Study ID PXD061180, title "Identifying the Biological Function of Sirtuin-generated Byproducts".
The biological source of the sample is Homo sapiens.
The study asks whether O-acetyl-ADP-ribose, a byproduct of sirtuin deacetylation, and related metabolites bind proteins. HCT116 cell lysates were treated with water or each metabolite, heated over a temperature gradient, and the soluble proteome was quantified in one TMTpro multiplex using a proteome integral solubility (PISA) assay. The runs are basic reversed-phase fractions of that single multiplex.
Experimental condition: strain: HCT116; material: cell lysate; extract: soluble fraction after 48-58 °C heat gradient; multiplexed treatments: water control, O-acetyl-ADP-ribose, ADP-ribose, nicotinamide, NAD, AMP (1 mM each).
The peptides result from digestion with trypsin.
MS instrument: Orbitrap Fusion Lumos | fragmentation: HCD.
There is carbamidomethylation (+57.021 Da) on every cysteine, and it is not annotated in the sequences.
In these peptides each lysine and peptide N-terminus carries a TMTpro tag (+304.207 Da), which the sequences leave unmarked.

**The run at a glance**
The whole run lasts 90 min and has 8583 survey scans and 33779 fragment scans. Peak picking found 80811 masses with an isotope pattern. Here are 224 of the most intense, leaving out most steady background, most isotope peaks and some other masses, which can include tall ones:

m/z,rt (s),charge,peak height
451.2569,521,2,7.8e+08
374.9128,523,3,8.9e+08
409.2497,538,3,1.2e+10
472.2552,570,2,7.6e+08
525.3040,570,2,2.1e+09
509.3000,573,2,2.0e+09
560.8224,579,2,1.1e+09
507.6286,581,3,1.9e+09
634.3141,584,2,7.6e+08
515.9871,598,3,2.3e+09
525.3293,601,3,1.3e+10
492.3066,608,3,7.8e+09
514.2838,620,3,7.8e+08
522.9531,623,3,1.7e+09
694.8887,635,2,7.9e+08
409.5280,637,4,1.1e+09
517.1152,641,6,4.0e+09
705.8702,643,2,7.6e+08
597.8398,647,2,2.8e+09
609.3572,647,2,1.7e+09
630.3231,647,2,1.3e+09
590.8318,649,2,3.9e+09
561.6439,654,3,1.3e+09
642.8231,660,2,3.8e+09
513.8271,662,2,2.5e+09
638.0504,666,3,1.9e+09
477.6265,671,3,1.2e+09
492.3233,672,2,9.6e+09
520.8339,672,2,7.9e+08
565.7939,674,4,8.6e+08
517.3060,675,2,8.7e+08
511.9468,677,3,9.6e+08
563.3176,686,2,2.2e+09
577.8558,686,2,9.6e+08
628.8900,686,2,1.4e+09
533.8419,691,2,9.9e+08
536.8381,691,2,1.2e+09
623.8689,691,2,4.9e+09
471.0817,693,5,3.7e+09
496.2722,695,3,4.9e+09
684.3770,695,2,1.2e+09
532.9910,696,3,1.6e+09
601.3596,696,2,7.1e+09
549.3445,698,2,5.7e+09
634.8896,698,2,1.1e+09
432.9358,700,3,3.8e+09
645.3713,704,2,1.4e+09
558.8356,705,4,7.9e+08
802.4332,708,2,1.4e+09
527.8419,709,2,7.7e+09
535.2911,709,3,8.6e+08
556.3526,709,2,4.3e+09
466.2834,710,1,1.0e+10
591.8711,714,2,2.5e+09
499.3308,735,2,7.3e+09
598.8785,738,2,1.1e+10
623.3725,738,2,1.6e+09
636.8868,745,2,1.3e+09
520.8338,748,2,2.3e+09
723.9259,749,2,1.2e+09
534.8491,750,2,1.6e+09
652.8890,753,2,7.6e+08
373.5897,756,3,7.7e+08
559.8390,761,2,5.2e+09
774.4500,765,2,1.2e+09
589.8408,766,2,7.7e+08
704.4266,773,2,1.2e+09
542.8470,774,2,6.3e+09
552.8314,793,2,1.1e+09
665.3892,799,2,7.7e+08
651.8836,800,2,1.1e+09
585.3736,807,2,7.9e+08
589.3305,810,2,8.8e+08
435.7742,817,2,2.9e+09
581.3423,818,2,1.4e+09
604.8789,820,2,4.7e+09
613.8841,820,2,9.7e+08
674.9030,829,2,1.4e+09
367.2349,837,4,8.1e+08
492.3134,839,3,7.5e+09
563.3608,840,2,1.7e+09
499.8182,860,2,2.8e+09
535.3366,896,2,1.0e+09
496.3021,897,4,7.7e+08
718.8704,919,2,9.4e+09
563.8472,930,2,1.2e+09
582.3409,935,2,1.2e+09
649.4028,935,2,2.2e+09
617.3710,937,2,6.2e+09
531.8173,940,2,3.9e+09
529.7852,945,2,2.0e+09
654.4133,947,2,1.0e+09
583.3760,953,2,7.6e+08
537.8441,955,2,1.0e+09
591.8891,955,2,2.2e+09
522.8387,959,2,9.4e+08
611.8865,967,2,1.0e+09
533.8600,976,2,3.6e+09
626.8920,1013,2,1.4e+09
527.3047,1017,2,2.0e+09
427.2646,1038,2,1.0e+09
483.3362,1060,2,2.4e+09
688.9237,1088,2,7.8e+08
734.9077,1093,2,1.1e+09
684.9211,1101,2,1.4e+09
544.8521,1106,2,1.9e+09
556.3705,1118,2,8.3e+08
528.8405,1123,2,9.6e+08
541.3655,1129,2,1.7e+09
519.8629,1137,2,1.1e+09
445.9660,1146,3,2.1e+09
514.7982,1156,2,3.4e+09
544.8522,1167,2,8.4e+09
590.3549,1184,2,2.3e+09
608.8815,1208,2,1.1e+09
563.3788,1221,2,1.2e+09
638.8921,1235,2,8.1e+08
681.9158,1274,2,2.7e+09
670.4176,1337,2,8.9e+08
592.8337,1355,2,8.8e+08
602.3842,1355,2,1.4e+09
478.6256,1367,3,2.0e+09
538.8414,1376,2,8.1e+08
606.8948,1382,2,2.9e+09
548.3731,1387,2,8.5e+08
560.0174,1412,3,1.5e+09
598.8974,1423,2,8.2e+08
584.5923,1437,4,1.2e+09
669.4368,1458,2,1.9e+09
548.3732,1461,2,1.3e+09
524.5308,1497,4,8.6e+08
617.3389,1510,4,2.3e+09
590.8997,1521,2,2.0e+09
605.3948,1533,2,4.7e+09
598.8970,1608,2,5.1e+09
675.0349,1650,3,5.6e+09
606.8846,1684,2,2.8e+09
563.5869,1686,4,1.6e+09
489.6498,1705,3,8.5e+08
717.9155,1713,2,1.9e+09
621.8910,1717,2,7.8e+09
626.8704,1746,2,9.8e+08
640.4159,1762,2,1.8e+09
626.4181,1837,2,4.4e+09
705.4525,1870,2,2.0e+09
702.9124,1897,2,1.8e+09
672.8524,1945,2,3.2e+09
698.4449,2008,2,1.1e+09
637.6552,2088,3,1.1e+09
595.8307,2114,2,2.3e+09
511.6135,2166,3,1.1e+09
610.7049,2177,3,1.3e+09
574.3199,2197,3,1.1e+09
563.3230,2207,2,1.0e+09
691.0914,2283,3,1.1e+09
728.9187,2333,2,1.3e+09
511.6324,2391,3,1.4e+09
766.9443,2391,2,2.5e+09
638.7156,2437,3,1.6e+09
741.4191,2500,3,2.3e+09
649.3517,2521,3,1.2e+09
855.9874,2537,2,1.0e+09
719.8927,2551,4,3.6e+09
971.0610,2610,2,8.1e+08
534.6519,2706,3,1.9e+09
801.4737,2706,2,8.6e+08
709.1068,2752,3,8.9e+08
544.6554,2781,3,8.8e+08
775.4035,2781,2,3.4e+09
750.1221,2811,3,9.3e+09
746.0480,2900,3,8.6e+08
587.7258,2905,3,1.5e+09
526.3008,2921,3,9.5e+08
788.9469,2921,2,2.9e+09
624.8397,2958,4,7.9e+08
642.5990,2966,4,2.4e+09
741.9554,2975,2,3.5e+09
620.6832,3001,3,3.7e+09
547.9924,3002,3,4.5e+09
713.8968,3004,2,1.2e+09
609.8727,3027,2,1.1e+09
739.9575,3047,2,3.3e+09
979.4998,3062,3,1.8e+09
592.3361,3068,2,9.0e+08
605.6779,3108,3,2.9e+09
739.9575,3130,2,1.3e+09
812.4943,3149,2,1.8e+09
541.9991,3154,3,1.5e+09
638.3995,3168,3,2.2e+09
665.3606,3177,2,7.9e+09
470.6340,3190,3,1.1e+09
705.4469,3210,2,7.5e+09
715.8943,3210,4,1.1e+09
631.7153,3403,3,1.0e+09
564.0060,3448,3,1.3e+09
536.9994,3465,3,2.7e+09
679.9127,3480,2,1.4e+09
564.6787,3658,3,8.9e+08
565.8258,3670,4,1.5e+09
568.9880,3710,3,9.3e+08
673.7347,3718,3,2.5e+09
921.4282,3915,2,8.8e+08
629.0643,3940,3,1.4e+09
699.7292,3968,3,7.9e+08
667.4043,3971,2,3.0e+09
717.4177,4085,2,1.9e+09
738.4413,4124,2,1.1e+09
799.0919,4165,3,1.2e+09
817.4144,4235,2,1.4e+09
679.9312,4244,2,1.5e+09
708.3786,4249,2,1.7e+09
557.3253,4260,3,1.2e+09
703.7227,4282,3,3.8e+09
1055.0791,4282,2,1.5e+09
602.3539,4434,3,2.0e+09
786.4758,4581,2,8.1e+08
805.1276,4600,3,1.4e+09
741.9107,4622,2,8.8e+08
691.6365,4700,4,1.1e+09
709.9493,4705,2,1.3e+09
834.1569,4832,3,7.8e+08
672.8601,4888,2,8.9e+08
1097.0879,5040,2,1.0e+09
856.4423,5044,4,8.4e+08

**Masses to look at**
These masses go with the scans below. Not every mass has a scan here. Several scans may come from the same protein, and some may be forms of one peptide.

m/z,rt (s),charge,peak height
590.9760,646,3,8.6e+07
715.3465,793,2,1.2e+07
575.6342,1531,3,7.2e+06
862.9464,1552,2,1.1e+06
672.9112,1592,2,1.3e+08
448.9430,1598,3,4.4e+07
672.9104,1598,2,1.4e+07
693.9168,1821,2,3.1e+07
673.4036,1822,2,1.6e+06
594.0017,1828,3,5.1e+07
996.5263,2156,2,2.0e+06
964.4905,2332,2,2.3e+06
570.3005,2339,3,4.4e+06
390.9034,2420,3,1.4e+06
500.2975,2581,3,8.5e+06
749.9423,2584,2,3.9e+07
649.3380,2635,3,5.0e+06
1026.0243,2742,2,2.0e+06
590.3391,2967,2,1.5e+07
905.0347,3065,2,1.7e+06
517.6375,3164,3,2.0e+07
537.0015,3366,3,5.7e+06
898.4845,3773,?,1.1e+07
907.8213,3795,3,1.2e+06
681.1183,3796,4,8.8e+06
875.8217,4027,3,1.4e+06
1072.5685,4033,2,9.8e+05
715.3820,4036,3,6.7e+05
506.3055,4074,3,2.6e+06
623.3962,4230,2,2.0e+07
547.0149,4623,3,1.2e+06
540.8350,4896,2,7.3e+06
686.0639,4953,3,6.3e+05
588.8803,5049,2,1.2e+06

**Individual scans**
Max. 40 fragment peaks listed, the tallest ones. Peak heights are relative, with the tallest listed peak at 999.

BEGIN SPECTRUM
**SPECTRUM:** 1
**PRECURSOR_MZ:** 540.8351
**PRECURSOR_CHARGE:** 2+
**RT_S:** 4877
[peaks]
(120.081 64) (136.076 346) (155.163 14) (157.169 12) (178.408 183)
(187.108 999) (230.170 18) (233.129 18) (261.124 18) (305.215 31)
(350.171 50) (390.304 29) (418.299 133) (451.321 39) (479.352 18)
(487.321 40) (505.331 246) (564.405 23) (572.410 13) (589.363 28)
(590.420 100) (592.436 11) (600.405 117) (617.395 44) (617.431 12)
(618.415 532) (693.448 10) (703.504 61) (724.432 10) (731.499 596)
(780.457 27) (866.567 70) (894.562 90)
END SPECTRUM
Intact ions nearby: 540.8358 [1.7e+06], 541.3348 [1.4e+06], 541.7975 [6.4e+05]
Best candidate: LSILYPA
Probability correct: 80%
Other candidates: LSLLYPA 15%
Source protein: Peroxiredoxin-6 (PRDX6, P30041) (or a close relative)
Ions assigned, assuming the first: Y immonium 136.08, y2 187.11, int. YP-CO 233.13, int. YP 261.12, intact tag 305.22, y3 350.17, a1 390.30, b1 418.30, b2-H2O 487.32, b2 505.33, a3 590.42, b3-H2O 600.41, b3 618.42, a4 703.50, b4 731.50, a5 866.57, b5 894.56

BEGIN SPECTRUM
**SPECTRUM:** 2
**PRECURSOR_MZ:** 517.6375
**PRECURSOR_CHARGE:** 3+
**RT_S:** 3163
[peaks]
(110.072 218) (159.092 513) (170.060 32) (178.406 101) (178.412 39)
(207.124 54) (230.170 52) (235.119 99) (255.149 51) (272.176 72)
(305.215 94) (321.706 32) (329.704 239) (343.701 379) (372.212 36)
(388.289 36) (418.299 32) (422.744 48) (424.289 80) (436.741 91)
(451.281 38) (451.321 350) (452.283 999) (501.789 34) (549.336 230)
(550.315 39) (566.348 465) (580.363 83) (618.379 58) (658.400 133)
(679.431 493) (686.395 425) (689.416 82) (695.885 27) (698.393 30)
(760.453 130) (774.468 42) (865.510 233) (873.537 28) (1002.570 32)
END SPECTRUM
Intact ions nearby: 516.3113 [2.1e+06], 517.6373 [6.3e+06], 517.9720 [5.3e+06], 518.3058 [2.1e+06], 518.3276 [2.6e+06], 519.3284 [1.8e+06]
Best candidate: FPHWLDK
Probability correct: 99%
Source protein: STEAP1 protein (STEAP1, Q9UHE8) (or a close relative)
Ions assigned: H immonium 110.07, W immonium 159.09, int. PH-CO 207.12, int. PH 235.12, intact tag 305.22, b3(2+) 343.70, a1 424.29, b4(2+) 436.74, y1 451.32, b1 452.28, y5(2+) 501.79, b2 549.34, y6(2+) 550.32, y2 566.35, a3 658.40, y3 679.43, b3 686.40, y4 865.51, y5 1002.57

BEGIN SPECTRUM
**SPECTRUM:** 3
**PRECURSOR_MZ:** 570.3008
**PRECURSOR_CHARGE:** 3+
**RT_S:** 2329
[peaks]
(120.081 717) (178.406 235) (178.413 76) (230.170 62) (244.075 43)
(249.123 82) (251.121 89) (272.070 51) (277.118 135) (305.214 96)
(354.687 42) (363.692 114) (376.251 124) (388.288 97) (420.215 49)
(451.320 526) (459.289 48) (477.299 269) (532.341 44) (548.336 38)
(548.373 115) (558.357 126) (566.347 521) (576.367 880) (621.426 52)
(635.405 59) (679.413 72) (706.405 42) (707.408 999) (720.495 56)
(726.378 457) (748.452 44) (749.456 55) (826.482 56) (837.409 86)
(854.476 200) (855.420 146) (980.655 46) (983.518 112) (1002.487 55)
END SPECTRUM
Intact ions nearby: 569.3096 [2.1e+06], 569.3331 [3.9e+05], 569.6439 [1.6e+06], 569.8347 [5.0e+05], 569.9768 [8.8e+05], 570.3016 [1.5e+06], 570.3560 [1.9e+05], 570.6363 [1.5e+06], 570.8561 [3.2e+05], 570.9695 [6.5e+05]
Best candidate: ATVMFECDK
Probability correct: 99%
Source protein: Membrane cofactor protein (CD46, P15529)
Ions assigned: F immonium 120.08, int. FE-CO 249.12, int. FE 277.12, intact tag 305.21, y3-H2O(2+) 354.69, y3(2+) 363.69, b1 376.25, y1 451.32, b2-H2O 459.29, b2 477.30, y2-H2O 548.34, a3 548.37, b3-H2O 558.36, y2 566.35, b3 576.37, a4 679.41, b4 707.41, y3 726.38, a5 826.48, y4-H2O 837.41, b5 854.48, y4 855.42, b6 983.52, y5 1002.49

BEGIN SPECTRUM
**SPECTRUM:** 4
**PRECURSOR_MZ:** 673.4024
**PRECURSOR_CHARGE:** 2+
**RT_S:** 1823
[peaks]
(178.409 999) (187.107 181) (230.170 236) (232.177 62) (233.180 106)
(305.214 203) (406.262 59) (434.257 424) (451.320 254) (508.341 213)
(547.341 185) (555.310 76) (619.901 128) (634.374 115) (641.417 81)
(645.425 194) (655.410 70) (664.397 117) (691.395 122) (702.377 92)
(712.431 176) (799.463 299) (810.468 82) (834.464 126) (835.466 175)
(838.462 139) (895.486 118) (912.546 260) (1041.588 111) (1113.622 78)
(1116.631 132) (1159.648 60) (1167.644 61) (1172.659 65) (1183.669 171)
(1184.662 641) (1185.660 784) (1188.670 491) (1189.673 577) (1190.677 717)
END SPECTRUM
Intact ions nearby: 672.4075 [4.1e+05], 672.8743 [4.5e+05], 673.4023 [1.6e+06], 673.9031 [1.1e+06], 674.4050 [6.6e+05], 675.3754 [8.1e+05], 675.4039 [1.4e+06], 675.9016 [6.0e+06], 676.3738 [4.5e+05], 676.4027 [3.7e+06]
Best candidate: Q(+0.98)ISGFGK
Probability correct: 99%
Source protein: Membrane cofactor protein (CD46, P15529)
Ions assigned: intact tag 305.21, a1 406.26, b1 434.26, y1 451.32, y2 508.34, b2 547.34, b3 634.37, y3 655.41, precursor-H2O(2+) 664.40, b4 691.40, y4 712.43, y5 799.46, a5 810.47, b5 838.46, b6 895.49, y6 912.55

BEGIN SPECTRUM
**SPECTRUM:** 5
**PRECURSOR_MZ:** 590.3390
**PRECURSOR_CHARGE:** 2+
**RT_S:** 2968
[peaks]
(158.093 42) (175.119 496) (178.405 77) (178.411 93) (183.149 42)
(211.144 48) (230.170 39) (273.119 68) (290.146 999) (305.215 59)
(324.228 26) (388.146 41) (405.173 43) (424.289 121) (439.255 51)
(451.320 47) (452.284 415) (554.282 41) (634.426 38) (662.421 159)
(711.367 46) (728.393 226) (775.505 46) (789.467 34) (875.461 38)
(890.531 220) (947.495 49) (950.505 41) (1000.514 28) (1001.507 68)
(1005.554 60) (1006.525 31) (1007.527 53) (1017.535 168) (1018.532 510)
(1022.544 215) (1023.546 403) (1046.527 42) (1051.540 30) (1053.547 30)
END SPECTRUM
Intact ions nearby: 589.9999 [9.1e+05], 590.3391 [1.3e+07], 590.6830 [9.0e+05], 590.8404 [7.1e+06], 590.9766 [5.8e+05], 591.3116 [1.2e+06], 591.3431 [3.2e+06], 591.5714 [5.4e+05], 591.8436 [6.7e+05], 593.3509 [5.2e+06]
Best candidate: FPIIDDR
Probability correct: 98%
Source protein: Peroxiredoxin-6 (PRDX6, P30041)
Ions assigned: y1-NH3 158.09, y1 175.12, int. PI-CO 183.15, int. PI 211.14, y2-NH3 273.12, y2 290.15, intact tag 305.22, int. PII 324.23, y3-NH3 388.15, y3 405.17, a1 424.29, int. PIID 439.26, b1 452.28, int. PIIDD 554.28, a3 634.43, b3 662.42, y6-NH3 711.37, y6 728.39, b4 775.51, b5 890.53, b6 1005.55

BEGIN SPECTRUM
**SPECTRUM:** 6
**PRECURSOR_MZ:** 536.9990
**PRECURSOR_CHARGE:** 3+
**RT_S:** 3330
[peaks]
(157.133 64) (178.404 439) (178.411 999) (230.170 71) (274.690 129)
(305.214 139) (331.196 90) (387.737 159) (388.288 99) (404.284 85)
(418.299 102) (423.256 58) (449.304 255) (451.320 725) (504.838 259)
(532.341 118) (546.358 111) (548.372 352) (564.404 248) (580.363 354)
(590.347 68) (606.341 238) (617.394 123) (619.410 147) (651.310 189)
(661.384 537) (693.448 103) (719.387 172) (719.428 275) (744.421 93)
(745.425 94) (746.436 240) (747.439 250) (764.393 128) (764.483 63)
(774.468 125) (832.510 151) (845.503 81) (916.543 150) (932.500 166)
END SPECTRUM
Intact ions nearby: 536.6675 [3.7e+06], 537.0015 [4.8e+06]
Best candidate: VQELAALEK
Probability correct: 99%
Source protein: ATP-dependent RNA helicase DDX1 (DDX1, Q92499)
Ions assigned: intact tag 305.21, b1 404.28, y1 451.32, b2 532.34, y2 580.36, b3 661.38, y3 693.45, y4 764.48, b4 774.47, b5 845.50, b6 916.54

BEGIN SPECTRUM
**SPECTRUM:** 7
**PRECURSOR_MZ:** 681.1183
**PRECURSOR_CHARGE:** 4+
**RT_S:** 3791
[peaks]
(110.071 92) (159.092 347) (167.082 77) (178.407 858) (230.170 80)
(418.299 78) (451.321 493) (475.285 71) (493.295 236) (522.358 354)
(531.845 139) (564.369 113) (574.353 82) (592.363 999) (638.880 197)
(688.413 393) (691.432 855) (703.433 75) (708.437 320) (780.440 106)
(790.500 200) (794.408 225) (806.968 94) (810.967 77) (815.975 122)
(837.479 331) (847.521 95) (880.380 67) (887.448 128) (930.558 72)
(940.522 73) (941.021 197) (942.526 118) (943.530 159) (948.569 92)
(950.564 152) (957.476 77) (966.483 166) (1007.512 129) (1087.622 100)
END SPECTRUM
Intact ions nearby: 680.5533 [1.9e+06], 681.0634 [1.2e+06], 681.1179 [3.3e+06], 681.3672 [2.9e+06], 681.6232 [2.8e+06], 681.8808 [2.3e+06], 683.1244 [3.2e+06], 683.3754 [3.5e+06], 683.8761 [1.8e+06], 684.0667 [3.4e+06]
Best candidate: TSVVVGTWNQEEHIEWAK
Probability correct: 99%
Source protein: Endoplasmic reticulum lectin 1 (ERLEC1, Q96DZ1)
Ions assigned: H immonium 110.07, W immonium 159.09, y1 451.32, b2-H2O 475.29, b2 493.30, y2 522.36, a3 564.37, b3-H2O 574.35, b3 592.36, b4 691.43, y3 708.44, b5 790.50, y10(2+) 794.41, y4 837.48, b6 847.52, y11(2+) 887.45, b7-H2O 930.56, b7 948.57, y5 950.56, y13-H2O(2+) 957.48, y13(2+) 966.48, b15(2+) 1007.51, y6 1087.62

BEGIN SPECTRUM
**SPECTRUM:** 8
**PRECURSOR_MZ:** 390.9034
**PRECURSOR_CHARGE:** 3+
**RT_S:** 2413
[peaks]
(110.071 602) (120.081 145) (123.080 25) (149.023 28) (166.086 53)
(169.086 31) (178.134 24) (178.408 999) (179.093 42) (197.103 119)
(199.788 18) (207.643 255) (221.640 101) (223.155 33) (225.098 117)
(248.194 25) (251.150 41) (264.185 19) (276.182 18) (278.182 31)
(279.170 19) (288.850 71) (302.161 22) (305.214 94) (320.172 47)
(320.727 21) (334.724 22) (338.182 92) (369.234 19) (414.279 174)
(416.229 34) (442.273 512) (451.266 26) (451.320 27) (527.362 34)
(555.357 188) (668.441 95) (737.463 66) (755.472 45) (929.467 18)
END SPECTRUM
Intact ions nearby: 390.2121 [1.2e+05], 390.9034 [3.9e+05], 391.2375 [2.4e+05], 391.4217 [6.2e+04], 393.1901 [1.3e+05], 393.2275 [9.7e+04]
Best candidate: HIISHLF
Probability correct: 98%
Source protein: Nuclear pore complex protein Nup160 (NUP160, Q12769)
Ions assigned: H immonium 110.07, F immonium 120.08, y1 166.09, int. SH-CO 197.10, b1(2+) 221.64, int. HL-CO 223.16, int. SH 225.10, int. HL 251.15, b2(2+) 278.18, y2 279.17, intact tag 305.21, int. ISH-H2O 320.17, b3(2+) 334.72, int. ISH 338.18, b4-H2O(2+) 369.23, a1 414.28, y3 416.23, b1 442.27, int. IISH 451.27, a2 527.36, b2 555.36, b3 668.44, b4-H2O 737.46, b4 755.47

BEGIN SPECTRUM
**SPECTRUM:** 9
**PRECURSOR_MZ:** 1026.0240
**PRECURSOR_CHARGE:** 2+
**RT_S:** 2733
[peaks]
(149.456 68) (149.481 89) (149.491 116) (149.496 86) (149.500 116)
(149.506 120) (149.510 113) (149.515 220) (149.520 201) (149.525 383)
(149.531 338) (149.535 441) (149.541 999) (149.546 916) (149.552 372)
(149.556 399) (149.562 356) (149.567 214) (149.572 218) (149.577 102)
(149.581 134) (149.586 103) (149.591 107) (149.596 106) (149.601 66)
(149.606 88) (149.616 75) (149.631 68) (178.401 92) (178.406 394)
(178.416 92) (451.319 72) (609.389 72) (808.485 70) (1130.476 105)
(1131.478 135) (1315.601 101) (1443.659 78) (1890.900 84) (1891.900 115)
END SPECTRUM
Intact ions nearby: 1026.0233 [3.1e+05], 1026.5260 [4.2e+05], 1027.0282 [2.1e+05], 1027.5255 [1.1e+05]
Best candidate: Q(-17.03)CFYEDIAQGTK
Probability correct: 35%
Other candidates: something else 65%
Source protein: Transmembrane emp24 domain-containing protein 7 (TMED7, Q9Y3B3) (or a close relative), if the peptide is right
Ions assigned: y1 451.32, y3 609.39, y5 808.49, b6 1130.48, b6 iso1 1131.48

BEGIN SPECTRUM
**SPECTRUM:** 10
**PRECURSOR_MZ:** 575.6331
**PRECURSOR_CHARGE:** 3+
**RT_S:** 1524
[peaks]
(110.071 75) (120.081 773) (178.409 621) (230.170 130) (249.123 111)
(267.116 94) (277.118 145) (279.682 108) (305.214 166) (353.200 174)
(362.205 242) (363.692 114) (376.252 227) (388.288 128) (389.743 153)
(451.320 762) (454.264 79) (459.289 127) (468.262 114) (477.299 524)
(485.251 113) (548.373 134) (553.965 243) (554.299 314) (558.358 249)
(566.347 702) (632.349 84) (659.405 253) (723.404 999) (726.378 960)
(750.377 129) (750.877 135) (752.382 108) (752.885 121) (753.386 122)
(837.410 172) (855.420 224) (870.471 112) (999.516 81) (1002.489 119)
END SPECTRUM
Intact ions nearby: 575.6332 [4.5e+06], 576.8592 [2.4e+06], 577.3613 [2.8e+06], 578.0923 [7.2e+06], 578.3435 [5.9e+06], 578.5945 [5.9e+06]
Relative to scan 3, this peptide measures about 16.00 Da heavier. The peaks in common include that scan's b1, b2, y1, y2, y3, y3(2+), y4 and y5. Moved by the same mass: scan 3's b4 to 723.40, b5 to 870.47, b6 to 999.52.
Best candidate: ATVM(+15.99)FECDK
Probability correct: 99%
Source protein: Membrane cofactor protein (CD46, P15529)
Ions assigned: F immonium 120.08, int. FE-CO 249.12, int. FE 277.12, intact tag 305.21, y3(2+) 363.69, b1 376.25, y1 451.32, b2-H2O 459.29, b2 477.30, a3 548.37, precursor-CH4SO(3+) 554.30, b3-H2O 558.36, y2 566.35, b4-CH4SO 659.41, b4 723.40, y3 726.38, y4-H2O 837.41, y4 855.42, b5 870.47, b6 999.52, y5 1002.49

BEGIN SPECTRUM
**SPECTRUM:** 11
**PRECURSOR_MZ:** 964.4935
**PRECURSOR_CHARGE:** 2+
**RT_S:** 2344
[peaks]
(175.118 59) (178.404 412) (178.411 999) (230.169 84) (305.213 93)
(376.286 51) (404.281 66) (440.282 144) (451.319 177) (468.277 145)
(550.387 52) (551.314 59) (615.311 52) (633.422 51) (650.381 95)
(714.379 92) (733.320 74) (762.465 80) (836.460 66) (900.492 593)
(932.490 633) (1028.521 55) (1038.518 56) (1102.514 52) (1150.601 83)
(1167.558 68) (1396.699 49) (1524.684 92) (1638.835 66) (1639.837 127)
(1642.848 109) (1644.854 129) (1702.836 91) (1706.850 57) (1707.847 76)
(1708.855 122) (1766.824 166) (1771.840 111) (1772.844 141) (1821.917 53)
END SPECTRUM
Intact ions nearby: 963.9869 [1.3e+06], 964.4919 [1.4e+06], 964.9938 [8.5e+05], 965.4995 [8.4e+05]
Best candidate: YM(+15.99)VWSDEM(+15.99)VK
Probability correct: 90%
Source protein: GDP-fucose protein O-fucosyltransferase 1 (POFUT1, Q9H488)
Ions assigned: intact tag 305.21, a1 440.28, y1 451.32, b1 468.28, y2 550.39, b2-CH4SO 551.31, b2 615.31, y3-CH4SO 633.42, b3-CH4SO 650.38, b3 714.38, y4-CH4SO 762.47, b4-CH4SO 836.46, precursor-CH4SO(2+) 932.49, y6 1028.52, b6-CH4SO 1038.52, b6 1102.51, y7-CH4SO 1150.60, b7-CH4SO 1167.56, y9-CH4SO 1396.70

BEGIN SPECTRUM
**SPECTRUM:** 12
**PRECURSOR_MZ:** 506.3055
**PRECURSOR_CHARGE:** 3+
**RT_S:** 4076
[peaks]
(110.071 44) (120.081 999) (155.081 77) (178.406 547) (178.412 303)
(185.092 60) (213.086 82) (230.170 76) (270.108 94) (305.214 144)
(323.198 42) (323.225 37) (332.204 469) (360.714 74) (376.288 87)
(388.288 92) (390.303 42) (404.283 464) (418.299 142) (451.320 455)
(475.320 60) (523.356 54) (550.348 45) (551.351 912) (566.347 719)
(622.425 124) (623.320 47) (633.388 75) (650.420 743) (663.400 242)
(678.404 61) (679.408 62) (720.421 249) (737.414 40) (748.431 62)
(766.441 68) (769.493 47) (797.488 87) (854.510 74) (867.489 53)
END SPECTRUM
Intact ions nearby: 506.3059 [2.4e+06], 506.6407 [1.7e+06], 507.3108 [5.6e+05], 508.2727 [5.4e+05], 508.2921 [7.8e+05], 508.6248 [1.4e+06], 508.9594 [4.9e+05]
Best candidate: VFVFGPDK
Probability correct: 99%
Source protein: Peroxiredoxin-6 (PRDX6, P30041)
Ions assigned: F immonium 120.08, int. GP 155.08, int. PD-CO 185.09, int. PD 213.09, int. GPD 270.11, intact tag 305.21, y3-H2O(2+) 323.20, y3(2+) 332.20, y4(2+) 360.71, a1 376.29, b1 404.28, y1 451.32, a2 523.36, b2 551.35, y2 566.35, a3 622.43, b3 650.42, y3 663.40, y4 720.42, a4 769.49, b4 797.49, b5 854.51, y5 867.49

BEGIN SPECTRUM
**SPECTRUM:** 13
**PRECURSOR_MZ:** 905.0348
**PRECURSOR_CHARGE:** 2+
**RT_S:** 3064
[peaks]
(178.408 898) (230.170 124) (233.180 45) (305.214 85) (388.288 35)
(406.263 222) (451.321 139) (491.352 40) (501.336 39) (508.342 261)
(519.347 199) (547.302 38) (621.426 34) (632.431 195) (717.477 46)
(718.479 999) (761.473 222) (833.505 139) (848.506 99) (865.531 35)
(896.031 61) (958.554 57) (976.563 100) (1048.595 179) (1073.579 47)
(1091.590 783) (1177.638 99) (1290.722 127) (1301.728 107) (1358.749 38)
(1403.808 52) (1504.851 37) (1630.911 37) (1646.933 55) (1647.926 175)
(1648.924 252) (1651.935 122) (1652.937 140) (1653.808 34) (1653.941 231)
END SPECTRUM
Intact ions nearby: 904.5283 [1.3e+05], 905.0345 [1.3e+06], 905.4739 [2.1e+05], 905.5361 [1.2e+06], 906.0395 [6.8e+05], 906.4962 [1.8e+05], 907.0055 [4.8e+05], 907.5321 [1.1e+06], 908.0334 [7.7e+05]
Best candidate: TILESQDPLGK
Probability correct: 99%
Source protein: tRNA pseudouridine synthase-like 1 (PUSL1, Q8N0Z8)
Ions assigned: intact tag 305.21, b1 406.26, y1 451.32, a2 491.35, b2-H2O 501.34, y2 508.34, b2 519.35, y3 621.43, b3 632.43, y4 718.48, b4 761.47, y5 833.51, b5 848.51, precursor-H2O(2+) 896.03, b6-H2O 958.55, b6 976.56, y7 1048.60, b7-H2O 1073.58, b7 1091.59, y8 1177.64, y9 1290.72, b9 1301.73, b10 1358.75, y10 1403.81

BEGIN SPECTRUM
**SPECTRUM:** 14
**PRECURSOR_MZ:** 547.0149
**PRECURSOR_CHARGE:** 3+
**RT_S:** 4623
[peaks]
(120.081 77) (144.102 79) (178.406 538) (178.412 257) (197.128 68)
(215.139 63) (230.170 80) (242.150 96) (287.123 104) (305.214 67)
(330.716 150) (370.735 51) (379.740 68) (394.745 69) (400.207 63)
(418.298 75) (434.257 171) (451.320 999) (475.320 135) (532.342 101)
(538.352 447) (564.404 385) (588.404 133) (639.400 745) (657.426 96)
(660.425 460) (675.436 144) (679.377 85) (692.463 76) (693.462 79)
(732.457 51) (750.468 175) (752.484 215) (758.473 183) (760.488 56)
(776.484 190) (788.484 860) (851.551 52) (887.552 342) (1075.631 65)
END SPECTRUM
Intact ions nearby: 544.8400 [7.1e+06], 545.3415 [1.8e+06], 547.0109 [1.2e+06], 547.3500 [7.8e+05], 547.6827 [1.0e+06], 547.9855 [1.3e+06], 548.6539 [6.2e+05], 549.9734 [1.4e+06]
Best candidate: EILQVITSK
Probability correct: 99%
Source protein: ATPase family gene 2 protein homolog B (AFG2B, Q9BVQ7)
Ions assigned: int. IT-H2O 197.13, int. IT 215.14, int. LQ 242.15, intact tag 305.21, b1 434.26, y1 451.32, y2 538.35, y3 639.40, b3 660.43, y4 752.48, a4 760.49, b4 788.48, y5 851.55, b5 887.55
Likely interfering peptide: LGLSTLGELK (3+, m/z 547.01): b2 475.32, y2 564.40, b3 588.40, b4 675.44, y4 750.47, b5 776.48, b8 1075.63

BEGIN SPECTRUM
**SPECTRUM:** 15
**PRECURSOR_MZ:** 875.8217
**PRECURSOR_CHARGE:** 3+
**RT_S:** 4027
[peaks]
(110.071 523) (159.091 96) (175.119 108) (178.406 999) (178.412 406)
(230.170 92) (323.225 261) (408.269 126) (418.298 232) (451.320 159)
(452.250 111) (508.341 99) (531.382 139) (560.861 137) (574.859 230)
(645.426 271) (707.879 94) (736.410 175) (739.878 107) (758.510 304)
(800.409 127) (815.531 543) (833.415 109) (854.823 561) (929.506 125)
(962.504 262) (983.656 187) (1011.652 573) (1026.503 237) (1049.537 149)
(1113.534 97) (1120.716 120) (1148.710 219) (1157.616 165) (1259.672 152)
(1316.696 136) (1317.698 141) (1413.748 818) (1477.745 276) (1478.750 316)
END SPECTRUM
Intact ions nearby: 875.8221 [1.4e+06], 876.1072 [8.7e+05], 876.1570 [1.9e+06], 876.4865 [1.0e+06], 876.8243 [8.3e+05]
Best candidate: IINLGPVHPGPLSPEPQPM(+15.99)GVR
Probability correct: 99%
Source protein: Type 1 phosphatidylinositol 4,5-bisphosphate 4-phosphatase (PIP4P1, Q86T03)
Ions assigned: H immonium 110.07, y1 175.12, b1 418.30, int. PGPLS 452.25, b2 531.38, b8(2+) 574.86, b3 645.43, y7-CH4SO 736.41, b4 758.51, y7 800.41, b5 815.53, y9-CH4SO 962.50, a7 983.66, b7 1011.65, y9 1026.50, y10-CH4SO 1049.54, y10 1113.53, a8 1120.72, b8 1148.71, y12-CH4SO 1259.67, y13-CH4SO 1316.70, y13-CH4SO iso1 1317.70, y14-CH4SO 1413.75, y14 1477.75, y14 iso1 1478.75

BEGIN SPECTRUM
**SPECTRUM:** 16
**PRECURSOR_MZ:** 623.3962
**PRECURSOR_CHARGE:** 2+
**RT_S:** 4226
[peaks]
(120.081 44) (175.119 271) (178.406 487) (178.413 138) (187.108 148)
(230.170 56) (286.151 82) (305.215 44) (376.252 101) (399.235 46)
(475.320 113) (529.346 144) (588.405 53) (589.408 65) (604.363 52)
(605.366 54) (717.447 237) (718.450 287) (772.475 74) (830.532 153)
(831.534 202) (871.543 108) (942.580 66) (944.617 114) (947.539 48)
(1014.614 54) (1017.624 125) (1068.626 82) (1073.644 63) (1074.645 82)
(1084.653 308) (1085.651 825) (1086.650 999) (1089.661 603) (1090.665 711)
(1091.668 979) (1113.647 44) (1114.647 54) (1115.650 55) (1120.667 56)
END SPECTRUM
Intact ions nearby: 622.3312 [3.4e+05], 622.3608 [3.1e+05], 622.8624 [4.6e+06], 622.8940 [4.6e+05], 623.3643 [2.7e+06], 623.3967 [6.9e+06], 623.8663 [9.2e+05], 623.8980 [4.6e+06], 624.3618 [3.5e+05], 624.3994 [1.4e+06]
Best candidate: AVLELLQR
Probability correct: 85%
Other candidates: something else 15%
Ions assigned: y1 175.12, y2-NH3 286.15, intact tag 305.22, b1 376.25, y3-NH3 399.24, b2 475.32, y4 529.35, b3 588.41, b4 717.45, b5 830.53

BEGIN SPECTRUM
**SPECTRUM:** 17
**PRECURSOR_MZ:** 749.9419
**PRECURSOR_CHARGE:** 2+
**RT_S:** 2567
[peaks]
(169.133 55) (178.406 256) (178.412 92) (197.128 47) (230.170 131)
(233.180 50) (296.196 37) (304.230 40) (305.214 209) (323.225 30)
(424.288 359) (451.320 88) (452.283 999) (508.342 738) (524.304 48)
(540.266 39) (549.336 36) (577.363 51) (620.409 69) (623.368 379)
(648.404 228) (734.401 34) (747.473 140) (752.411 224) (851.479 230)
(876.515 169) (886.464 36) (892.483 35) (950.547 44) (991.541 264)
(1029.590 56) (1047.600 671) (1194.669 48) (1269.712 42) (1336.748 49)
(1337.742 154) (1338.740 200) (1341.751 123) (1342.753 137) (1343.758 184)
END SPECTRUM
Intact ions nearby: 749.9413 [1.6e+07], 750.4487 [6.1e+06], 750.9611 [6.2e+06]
Best candidate: FPVVEN(+0.98)GK
Probability correct: 99%
Source protein: Membrane cofactor protein (CD46, P15529)
Ions assigned: int. PV-CO 169.13, int. PV 197.13, int. PVV 296.20, intact tag 305.21, a1 424.29, y1 451.32, b1 452.28, y2 508.34, y7(2+) 524.30, int. PVVEN(+0.98) 540.27, b2 549.34, a3 620.41, y3 623.37, b3 648.40, y4-H2O 734.40, b4 747.47, y4 752.41, y5 851.48, b5 876.52, y6 950.55, b6 991.54, y7-H2O 1029.59, y7 1047.60

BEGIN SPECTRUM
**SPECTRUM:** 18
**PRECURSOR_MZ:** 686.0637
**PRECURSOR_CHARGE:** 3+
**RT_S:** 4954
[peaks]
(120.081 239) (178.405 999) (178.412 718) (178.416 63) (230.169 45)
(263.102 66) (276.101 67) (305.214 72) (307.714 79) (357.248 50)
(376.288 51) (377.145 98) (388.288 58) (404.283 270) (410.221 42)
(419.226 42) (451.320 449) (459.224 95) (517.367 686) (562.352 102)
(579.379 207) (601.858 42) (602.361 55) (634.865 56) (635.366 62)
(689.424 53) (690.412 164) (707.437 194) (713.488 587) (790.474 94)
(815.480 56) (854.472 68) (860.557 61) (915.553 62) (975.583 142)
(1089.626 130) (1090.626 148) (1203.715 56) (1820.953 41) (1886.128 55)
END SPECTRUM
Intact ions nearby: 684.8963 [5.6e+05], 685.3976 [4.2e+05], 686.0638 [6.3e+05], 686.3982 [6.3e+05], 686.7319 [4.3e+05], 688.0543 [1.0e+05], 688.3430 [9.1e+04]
Best candidate: VLPVFDNLM(+15.99)QQK
Probability correct: 99%
Source protein: Cathepsin D (CTSD, P07339)
Ions assigned: F immonium 120.08, int. FD 263.10, int. M(+15.99)Q 276.10, intact tag 305.21, a1 376.29, int. FDN 377.15, b1 404.28, y4-NH3(2+) 419.23, y1 451.32, int. PVFD 459.22, b2 517.37, y2-NH3 562.35, y2 579.38, y3-H2O 689.42, y3-NH3 690.41, y3 707.44, b4 713.49, y4-CH4SO 790.47, y4 854.47, b5 860.56, b6 975.58, b7 1089.63, b7 iso1 1090.63

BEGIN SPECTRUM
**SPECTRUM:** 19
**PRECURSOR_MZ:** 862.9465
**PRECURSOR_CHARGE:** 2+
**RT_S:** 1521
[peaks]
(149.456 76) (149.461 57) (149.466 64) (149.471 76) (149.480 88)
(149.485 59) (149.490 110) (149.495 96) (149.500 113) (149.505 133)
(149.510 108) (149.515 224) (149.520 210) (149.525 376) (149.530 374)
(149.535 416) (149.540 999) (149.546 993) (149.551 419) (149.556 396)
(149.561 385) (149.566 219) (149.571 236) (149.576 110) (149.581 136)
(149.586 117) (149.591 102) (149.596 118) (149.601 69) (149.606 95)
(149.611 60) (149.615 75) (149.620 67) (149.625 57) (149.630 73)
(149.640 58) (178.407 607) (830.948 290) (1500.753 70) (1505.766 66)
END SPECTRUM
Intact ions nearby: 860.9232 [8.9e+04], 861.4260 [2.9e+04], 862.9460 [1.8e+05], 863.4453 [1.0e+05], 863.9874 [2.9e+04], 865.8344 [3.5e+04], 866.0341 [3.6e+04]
Best candidate: ATVM(+15.99)FECDK
Probability correct: 60%
Other candidates: something else 40%
Source protein: Membrane cofactor protein (CD46, P15529), if the peptide is right
Ions assigned: precursor-CH4SO(2+) 830.95

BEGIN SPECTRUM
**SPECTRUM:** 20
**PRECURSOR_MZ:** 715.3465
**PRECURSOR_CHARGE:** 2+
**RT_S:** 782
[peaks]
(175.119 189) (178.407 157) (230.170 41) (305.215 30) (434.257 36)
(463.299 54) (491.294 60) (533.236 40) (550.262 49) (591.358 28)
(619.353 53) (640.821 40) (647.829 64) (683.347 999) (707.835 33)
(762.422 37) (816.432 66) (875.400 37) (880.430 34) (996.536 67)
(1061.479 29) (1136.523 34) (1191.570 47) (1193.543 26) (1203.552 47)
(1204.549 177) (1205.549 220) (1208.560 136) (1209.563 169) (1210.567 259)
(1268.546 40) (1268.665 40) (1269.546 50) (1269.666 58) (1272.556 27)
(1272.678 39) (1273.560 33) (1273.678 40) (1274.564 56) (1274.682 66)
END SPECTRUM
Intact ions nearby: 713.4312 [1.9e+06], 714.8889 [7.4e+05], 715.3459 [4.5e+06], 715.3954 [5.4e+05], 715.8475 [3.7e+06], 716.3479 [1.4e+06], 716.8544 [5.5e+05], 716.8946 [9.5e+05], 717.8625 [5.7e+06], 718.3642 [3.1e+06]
Best candidate: WQM(+15.99)NPYDR
Probability correct: 90%
Source protein: ATP-dependent RNA helicase DDX1 (DDX1, Q92499)
Ions assigned: y1 175.12, intact tag 305.22, a1 463.30, b1 491.29, y4-NH3 533.24, y4 550.26, a2 591.36, b2 619.35, precursor-CH4SO(2+) 683.35, b4-CH4SO 816.43, y7-CH4SO 875.40, b4 880.43, b7-CH4SO 1191.57

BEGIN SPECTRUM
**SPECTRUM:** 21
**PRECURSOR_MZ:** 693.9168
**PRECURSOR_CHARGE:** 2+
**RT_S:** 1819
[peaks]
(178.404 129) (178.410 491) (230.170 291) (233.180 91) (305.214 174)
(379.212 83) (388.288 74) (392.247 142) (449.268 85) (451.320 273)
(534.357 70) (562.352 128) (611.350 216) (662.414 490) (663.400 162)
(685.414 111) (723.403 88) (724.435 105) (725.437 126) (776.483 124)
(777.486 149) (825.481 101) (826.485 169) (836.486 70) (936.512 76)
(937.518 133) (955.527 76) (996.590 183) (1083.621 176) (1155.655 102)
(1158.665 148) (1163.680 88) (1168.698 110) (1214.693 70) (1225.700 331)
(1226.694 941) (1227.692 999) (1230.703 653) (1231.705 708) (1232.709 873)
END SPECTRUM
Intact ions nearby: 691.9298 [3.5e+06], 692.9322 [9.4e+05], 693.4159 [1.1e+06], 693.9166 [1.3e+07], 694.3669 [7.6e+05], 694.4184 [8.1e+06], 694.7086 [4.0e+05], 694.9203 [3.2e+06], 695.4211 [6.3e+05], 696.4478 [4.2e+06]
Best candidate: SGLTLCK
Probability correct: 99%
Source protein: Cathepsin D (CTSD, P07339)
Ions assigned: intact tag 305.21, b1 392.25, b2 449.27, y1 451.32, a3 534.36, b3 562.35, y2 611.35, b4 663.40, y3 724.44, b5 776.48, y4 825.48, b6 936.51

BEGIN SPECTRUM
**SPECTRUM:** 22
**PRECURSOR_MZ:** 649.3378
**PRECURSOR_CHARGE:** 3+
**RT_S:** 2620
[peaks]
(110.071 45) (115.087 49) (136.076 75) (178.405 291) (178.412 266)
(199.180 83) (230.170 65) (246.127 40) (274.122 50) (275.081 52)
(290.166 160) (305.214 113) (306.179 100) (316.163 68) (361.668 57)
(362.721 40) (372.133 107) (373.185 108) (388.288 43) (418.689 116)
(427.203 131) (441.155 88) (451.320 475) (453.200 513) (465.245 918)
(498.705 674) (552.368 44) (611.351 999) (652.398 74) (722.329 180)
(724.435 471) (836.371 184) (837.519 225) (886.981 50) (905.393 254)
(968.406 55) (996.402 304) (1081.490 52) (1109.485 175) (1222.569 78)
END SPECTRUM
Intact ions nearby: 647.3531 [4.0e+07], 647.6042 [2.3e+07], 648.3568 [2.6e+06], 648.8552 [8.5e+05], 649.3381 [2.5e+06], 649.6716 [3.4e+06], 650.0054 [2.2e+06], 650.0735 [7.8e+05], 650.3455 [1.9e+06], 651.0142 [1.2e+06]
Best candidate: CPCNCLLICK
Probability correct: 99%
Source protein: Type 1 phosphatidylinositol 4,5-bisphosphate 4-phosphatase (PIP4P1, Q86T03) (or a close relative)
Ions assigned: int. CL-CO 246.13, int. CL 274.12, int. CN 275.08, intact tag 305.21, y2(2+) 306.18, y3(2+) 362.72, int. PCN 372.13, y1 451.32, b1 465.25, y2 611.35, b3 722.33, y3 724.44, b4 836.37, y4 837.52, a5 968.41, b5 996.40, a6 1081.49, b6 1109.49, b7 1222.57

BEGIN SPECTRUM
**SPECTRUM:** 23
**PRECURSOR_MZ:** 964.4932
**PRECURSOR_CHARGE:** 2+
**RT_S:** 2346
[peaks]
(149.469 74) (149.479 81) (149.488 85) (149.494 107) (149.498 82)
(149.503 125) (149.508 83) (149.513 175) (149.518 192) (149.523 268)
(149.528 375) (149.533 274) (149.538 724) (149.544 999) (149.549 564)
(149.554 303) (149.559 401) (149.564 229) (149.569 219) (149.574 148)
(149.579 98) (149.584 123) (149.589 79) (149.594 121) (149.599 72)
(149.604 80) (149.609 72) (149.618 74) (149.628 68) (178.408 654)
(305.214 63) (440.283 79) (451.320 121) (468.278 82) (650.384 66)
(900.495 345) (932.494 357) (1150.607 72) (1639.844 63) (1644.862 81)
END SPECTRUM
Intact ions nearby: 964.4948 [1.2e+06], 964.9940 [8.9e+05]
Best candidate: YM(+15.99)VWSDEM(+15.99)VK
Probability correct: 60%
Other candidates: something else 40%
Source protein: GDP-fucose protein O-fucosyltransferase 1 (POFUT1, Q9H488), if the peptide is right
Ions assigned: intact tag 305.21, a1 440.28, y1 451.32, b1 468.28, b3-CH4SO 650.38, precursor-CH4SO(2+) 932.49, y7-CH4SO 1150.61

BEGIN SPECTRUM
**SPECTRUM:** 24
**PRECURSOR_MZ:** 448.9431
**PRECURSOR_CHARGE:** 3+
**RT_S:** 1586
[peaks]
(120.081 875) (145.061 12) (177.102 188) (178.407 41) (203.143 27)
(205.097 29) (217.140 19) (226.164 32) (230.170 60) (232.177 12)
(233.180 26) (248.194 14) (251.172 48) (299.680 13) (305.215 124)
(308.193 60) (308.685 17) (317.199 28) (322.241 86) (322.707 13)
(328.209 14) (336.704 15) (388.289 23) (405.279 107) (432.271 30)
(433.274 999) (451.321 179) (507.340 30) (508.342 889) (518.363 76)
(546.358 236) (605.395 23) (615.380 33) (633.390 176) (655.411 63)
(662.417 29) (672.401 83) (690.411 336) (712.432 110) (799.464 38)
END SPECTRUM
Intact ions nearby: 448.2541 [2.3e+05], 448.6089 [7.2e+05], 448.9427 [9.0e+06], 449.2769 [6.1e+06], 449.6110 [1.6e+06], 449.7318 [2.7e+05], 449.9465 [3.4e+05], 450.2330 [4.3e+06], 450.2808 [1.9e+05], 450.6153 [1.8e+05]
Against scan 4, the neutral mass is about 0.98 Da lighter. The peaks in common include that scan's y1, y2, y3, y4 and y5. Moved by the same mass: scan 4's b1 to 433.27, b2 to 546.36, b3 to 633.39, b4 to 690.41.
Best candidate: QISGFGK
Probability correct: 99%
Source protein: Membrane cofactor protein (CD46, P15529)
Ions assigned: F immonium 120.08, int. SG 145.06, int. GF-CO 177.10, int. GF 205.10, y1(2+) 226.16, intact tag 305.22, y3(2+) 328.21, a1 405.28, b1 433.27, y1 451.32, y2 508.34, a2 518.36, b2 546.36, a3 605.40, b3-H2O 615.38, b3 633.39, y3 655.41, a4 662.42, b4-H2O 672.40, b4 690.41, y4 712.43, y5 799.46

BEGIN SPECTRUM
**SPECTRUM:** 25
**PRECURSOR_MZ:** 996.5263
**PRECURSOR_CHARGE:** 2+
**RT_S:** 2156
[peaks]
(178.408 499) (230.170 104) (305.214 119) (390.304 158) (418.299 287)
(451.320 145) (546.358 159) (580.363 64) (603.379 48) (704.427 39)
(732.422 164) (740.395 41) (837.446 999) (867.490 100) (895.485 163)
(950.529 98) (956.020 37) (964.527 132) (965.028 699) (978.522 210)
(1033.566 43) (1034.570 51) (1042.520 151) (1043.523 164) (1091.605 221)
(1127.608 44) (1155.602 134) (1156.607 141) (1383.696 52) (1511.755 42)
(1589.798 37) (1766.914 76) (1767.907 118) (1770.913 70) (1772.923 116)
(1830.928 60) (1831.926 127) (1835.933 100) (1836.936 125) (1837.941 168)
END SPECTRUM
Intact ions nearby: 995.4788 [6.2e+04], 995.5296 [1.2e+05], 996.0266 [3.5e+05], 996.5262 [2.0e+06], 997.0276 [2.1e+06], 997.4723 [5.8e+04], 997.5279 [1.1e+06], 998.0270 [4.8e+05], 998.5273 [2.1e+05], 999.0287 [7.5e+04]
Best candidate: IQGEYM(+15.99)IPCEK
Probability correct: 99%
Source protein: Cathepsin D (CTSD, P07339)
Ions assigned: intact tag 305.21, a1 390.30, b1 418.30, y1 451.32, b2 546.36, y2 580.36, b3 603.38, a4 704.43, b4 732.42, y3 740.40, y4 837.45, a5 867.49, b5 895.49, y5 950.53, precursor-CH4SO(2+) 964.53, b6-CH4SO 978.52, y6-CH4SO 1033.57, y6-CH4SO iso1 1034.57, b6 1042.52, b6 iso1 1043.52, b7-CH4SO 1091.61, a7 1127.61, b7 1155.60, b7 iso1 1156.61

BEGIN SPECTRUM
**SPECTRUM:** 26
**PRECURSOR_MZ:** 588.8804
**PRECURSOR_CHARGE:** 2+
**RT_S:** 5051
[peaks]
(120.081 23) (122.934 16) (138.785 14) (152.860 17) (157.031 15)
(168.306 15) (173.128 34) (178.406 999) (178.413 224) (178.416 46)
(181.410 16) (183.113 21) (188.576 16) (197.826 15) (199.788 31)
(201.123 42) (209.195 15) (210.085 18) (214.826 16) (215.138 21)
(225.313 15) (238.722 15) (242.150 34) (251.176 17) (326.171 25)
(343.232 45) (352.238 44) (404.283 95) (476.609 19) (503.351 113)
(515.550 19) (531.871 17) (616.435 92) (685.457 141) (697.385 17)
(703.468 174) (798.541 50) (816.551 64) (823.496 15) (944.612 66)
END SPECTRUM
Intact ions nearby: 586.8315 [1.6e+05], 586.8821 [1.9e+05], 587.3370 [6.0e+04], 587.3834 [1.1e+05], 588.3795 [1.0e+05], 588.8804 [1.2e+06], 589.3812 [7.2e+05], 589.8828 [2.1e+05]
Best candidate: VVISLQLT
Probability correct: 99%
Source protein: Peroxiredoxin-6 (PRDX6, P30041)
Ions assigned: y2-H2O 215.14, b1 404.28, b2 503.35, b3 616.44, b4-H2O 685.46, b4 703.47, b5-H2O 798.54, b5 816.55, b6 944.61

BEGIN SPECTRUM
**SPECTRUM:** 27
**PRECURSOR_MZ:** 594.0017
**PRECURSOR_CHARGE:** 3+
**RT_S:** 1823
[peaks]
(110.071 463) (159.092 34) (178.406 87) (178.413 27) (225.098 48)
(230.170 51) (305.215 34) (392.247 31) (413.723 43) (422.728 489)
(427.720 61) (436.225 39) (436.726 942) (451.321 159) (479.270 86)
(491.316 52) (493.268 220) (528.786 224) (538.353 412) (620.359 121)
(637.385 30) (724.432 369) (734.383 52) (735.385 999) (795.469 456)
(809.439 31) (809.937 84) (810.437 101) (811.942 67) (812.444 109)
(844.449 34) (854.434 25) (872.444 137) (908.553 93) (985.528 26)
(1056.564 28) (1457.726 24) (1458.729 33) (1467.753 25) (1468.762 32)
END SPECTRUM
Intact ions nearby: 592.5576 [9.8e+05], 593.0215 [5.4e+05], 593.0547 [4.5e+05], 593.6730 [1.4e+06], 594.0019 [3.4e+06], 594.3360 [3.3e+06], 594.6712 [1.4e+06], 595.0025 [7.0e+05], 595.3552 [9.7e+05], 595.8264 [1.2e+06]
Best candidate: SVEDHLAWSK
Probability correct: 99%
Source protein: Peroxiredoxin-6 (PRDX6, P30041)
Ions assigned: H immonium 110.07, W immonium 159.09, intact tag 305.22, b1 392.25, b5-H2O(2+) 427.72, b5(2+) 436.73, y1 451.32, b2 491.32, b6(2+) 493.27, b7(2+) 528.79, y2 538.35, b3 620.36, y3 724.43, b4 735.39, y4 795.47, a5 844.45, b5-H2O 854.43, b5 872.44, y5 908.55, b6 985.53, b7 1056.56

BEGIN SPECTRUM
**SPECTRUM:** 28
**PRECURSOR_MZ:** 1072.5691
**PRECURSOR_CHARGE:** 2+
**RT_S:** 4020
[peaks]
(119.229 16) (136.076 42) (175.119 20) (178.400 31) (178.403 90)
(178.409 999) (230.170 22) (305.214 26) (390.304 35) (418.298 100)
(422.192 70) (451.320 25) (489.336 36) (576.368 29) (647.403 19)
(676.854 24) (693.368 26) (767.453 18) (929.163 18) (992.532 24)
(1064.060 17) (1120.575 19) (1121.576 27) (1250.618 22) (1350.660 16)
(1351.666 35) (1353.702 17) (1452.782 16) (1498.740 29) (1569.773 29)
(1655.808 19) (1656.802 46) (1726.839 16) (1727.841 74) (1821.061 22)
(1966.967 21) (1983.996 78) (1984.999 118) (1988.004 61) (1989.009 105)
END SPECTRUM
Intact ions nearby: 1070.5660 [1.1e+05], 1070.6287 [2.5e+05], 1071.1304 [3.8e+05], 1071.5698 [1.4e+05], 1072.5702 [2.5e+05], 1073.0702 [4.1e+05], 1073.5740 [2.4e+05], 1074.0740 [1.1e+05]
Best candidate: LASAFTEEQAVLYNQR
Probability correct: 99%
Source protein: Signal recognition particle subunit SRP68 (SRP68, Q9UHB9)
Ions assigned: Y immonium 136.08, y1 175.12, intact tag 305.21, a1 390.30, b1 418.30, b2 489.34, b3 576.37, b4 647.40, y5 693.37, precursor-NH3(2+) 1064.06, y9 1120.58, y11 1350.66, y14 1655.81, y15 1726.84

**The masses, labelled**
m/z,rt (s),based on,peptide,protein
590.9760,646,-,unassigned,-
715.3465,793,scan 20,WQM(+15.99)NPYDR,DDX1
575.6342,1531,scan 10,ATVM(+15.99)FECDK,CD46
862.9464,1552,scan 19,ATVM(+15.99)FECDK (uncertain),"CD46, if the peptide is right"
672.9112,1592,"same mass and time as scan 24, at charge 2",QISGFGK,CD46
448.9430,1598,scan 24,QISGFGK,CD46
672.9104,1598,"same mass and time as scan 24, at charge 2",QISGFGK,CD46
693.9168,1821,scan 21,SGLTLCK,CTSD
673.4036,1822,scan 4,Q(+0.98)ISGFGK,CD46
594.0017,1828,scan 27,SVEDHLAWSK,PRDX6
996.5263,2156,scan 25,IQGEYM(+15.99)IPCEK,CTSD
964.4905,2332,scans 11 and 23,YM(+15.99)VWSDEM(+15.99)VK,POFUT1
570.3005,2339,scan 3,ATVMFECDK,CD46
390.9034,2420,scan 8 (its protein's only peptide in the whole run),HIISHLF,NUP160 (rests on one peptide)
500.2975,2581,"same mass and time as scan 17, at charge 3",FPVVEN(+0.98)GK,CD46
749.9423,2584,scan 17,FPVVEN(+0.98)GK,CD46
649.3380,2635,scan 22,CPCNCLLICK,PIP4P1 (or a close relative)
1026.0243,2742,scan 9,Q(-17.03)CFYEDIAQGTK (only a guess),"TMED7 (or a close relative), if the peptide is right"
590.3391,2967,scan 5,FPIIDDR,PRDX6
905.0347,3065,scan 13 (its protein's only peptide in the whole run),TILESQDPLGK,PUSL1 (rests on one peptide)
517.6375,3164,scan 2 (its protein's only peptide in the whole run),FPHWLDK,STEAP1 (or a close relative) (rests on one peptide)
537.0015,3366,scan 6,VQELAALEK,DDX1
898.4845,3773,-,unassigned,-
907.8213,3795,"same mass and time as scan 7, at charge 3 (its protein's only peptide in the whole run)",TSVVVGTWNQEEHIEWAK,ERLEC1 (rests on one peptide)
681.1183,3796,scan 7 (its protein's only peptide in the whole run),TSVVVGTWNQEEHIEWAK,ERLEC1 (rests on one peptide)
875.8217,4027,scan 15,IINLGPVHPGPLSPEPQPM(+15.99)GVR,PIP4P1
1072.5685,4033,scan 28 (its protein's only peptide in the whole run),LASAFTEEQAVLYNQR,SRP68 (rests on one peptide)
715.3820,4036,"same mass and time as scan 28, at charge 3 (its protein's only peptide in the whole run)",LASAFTEEQAVLYNQR,SRP68 (rests on one peptide)
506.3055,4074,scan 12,VFVFGPDK,PRDX6
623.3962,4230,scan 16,AVLELLQR,-
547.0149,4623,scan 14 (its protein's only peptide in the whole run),EILQVITSK,AFG2B (rests on one peptide)
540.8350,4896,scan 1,LSILYPA (I or L uncertain),PRDX6 (or a close relative)
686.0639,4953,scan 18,VLPVFDNLM(+15.99)QQK,CTSD
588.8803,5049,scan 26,VVISLQLT,PRDX6

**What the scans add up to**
- Scans 1, 5, 12, 26 and 27: 5 peptides of Peroxiredoxin-6 (PRDX6, P30041). These scans cover residues 75-84, 100-106, 134-141, 145-151 and 163-170 of its 224 residues. 1 of the peptides could also come from a close relative.
- Scans 3, 4, 10, 17 and 24: 3 peptides of Membrane cofactor protein (CD46, P15529). These scans cover residues 230-244 and 250-258 of its 392 residues. Scan 19 may belong here too.
- Scans 6 and 20: 2 peptides of ATP-dependent RNA helicase DDX1 (DDX1, Q92499). These scans cover residues 91-98 and 712-720 of its 740 residues.
- Scans 15 and 22: 2 peptides of Type 1 phosphatidylinositol 4,5-bisphosphate 4-phosphatase (PIP4P1, Q86T03). These scans cover residues 125-134 and 150-171 of its 277 residues. 1 of the peptides could also come from a close relative.
- Scans 18, 21 and 25: 3 peptides of Cathepsin D (CTSD, P07339). These scans cover residues 211-222, 281-287 and 321-331 of its 412 residues.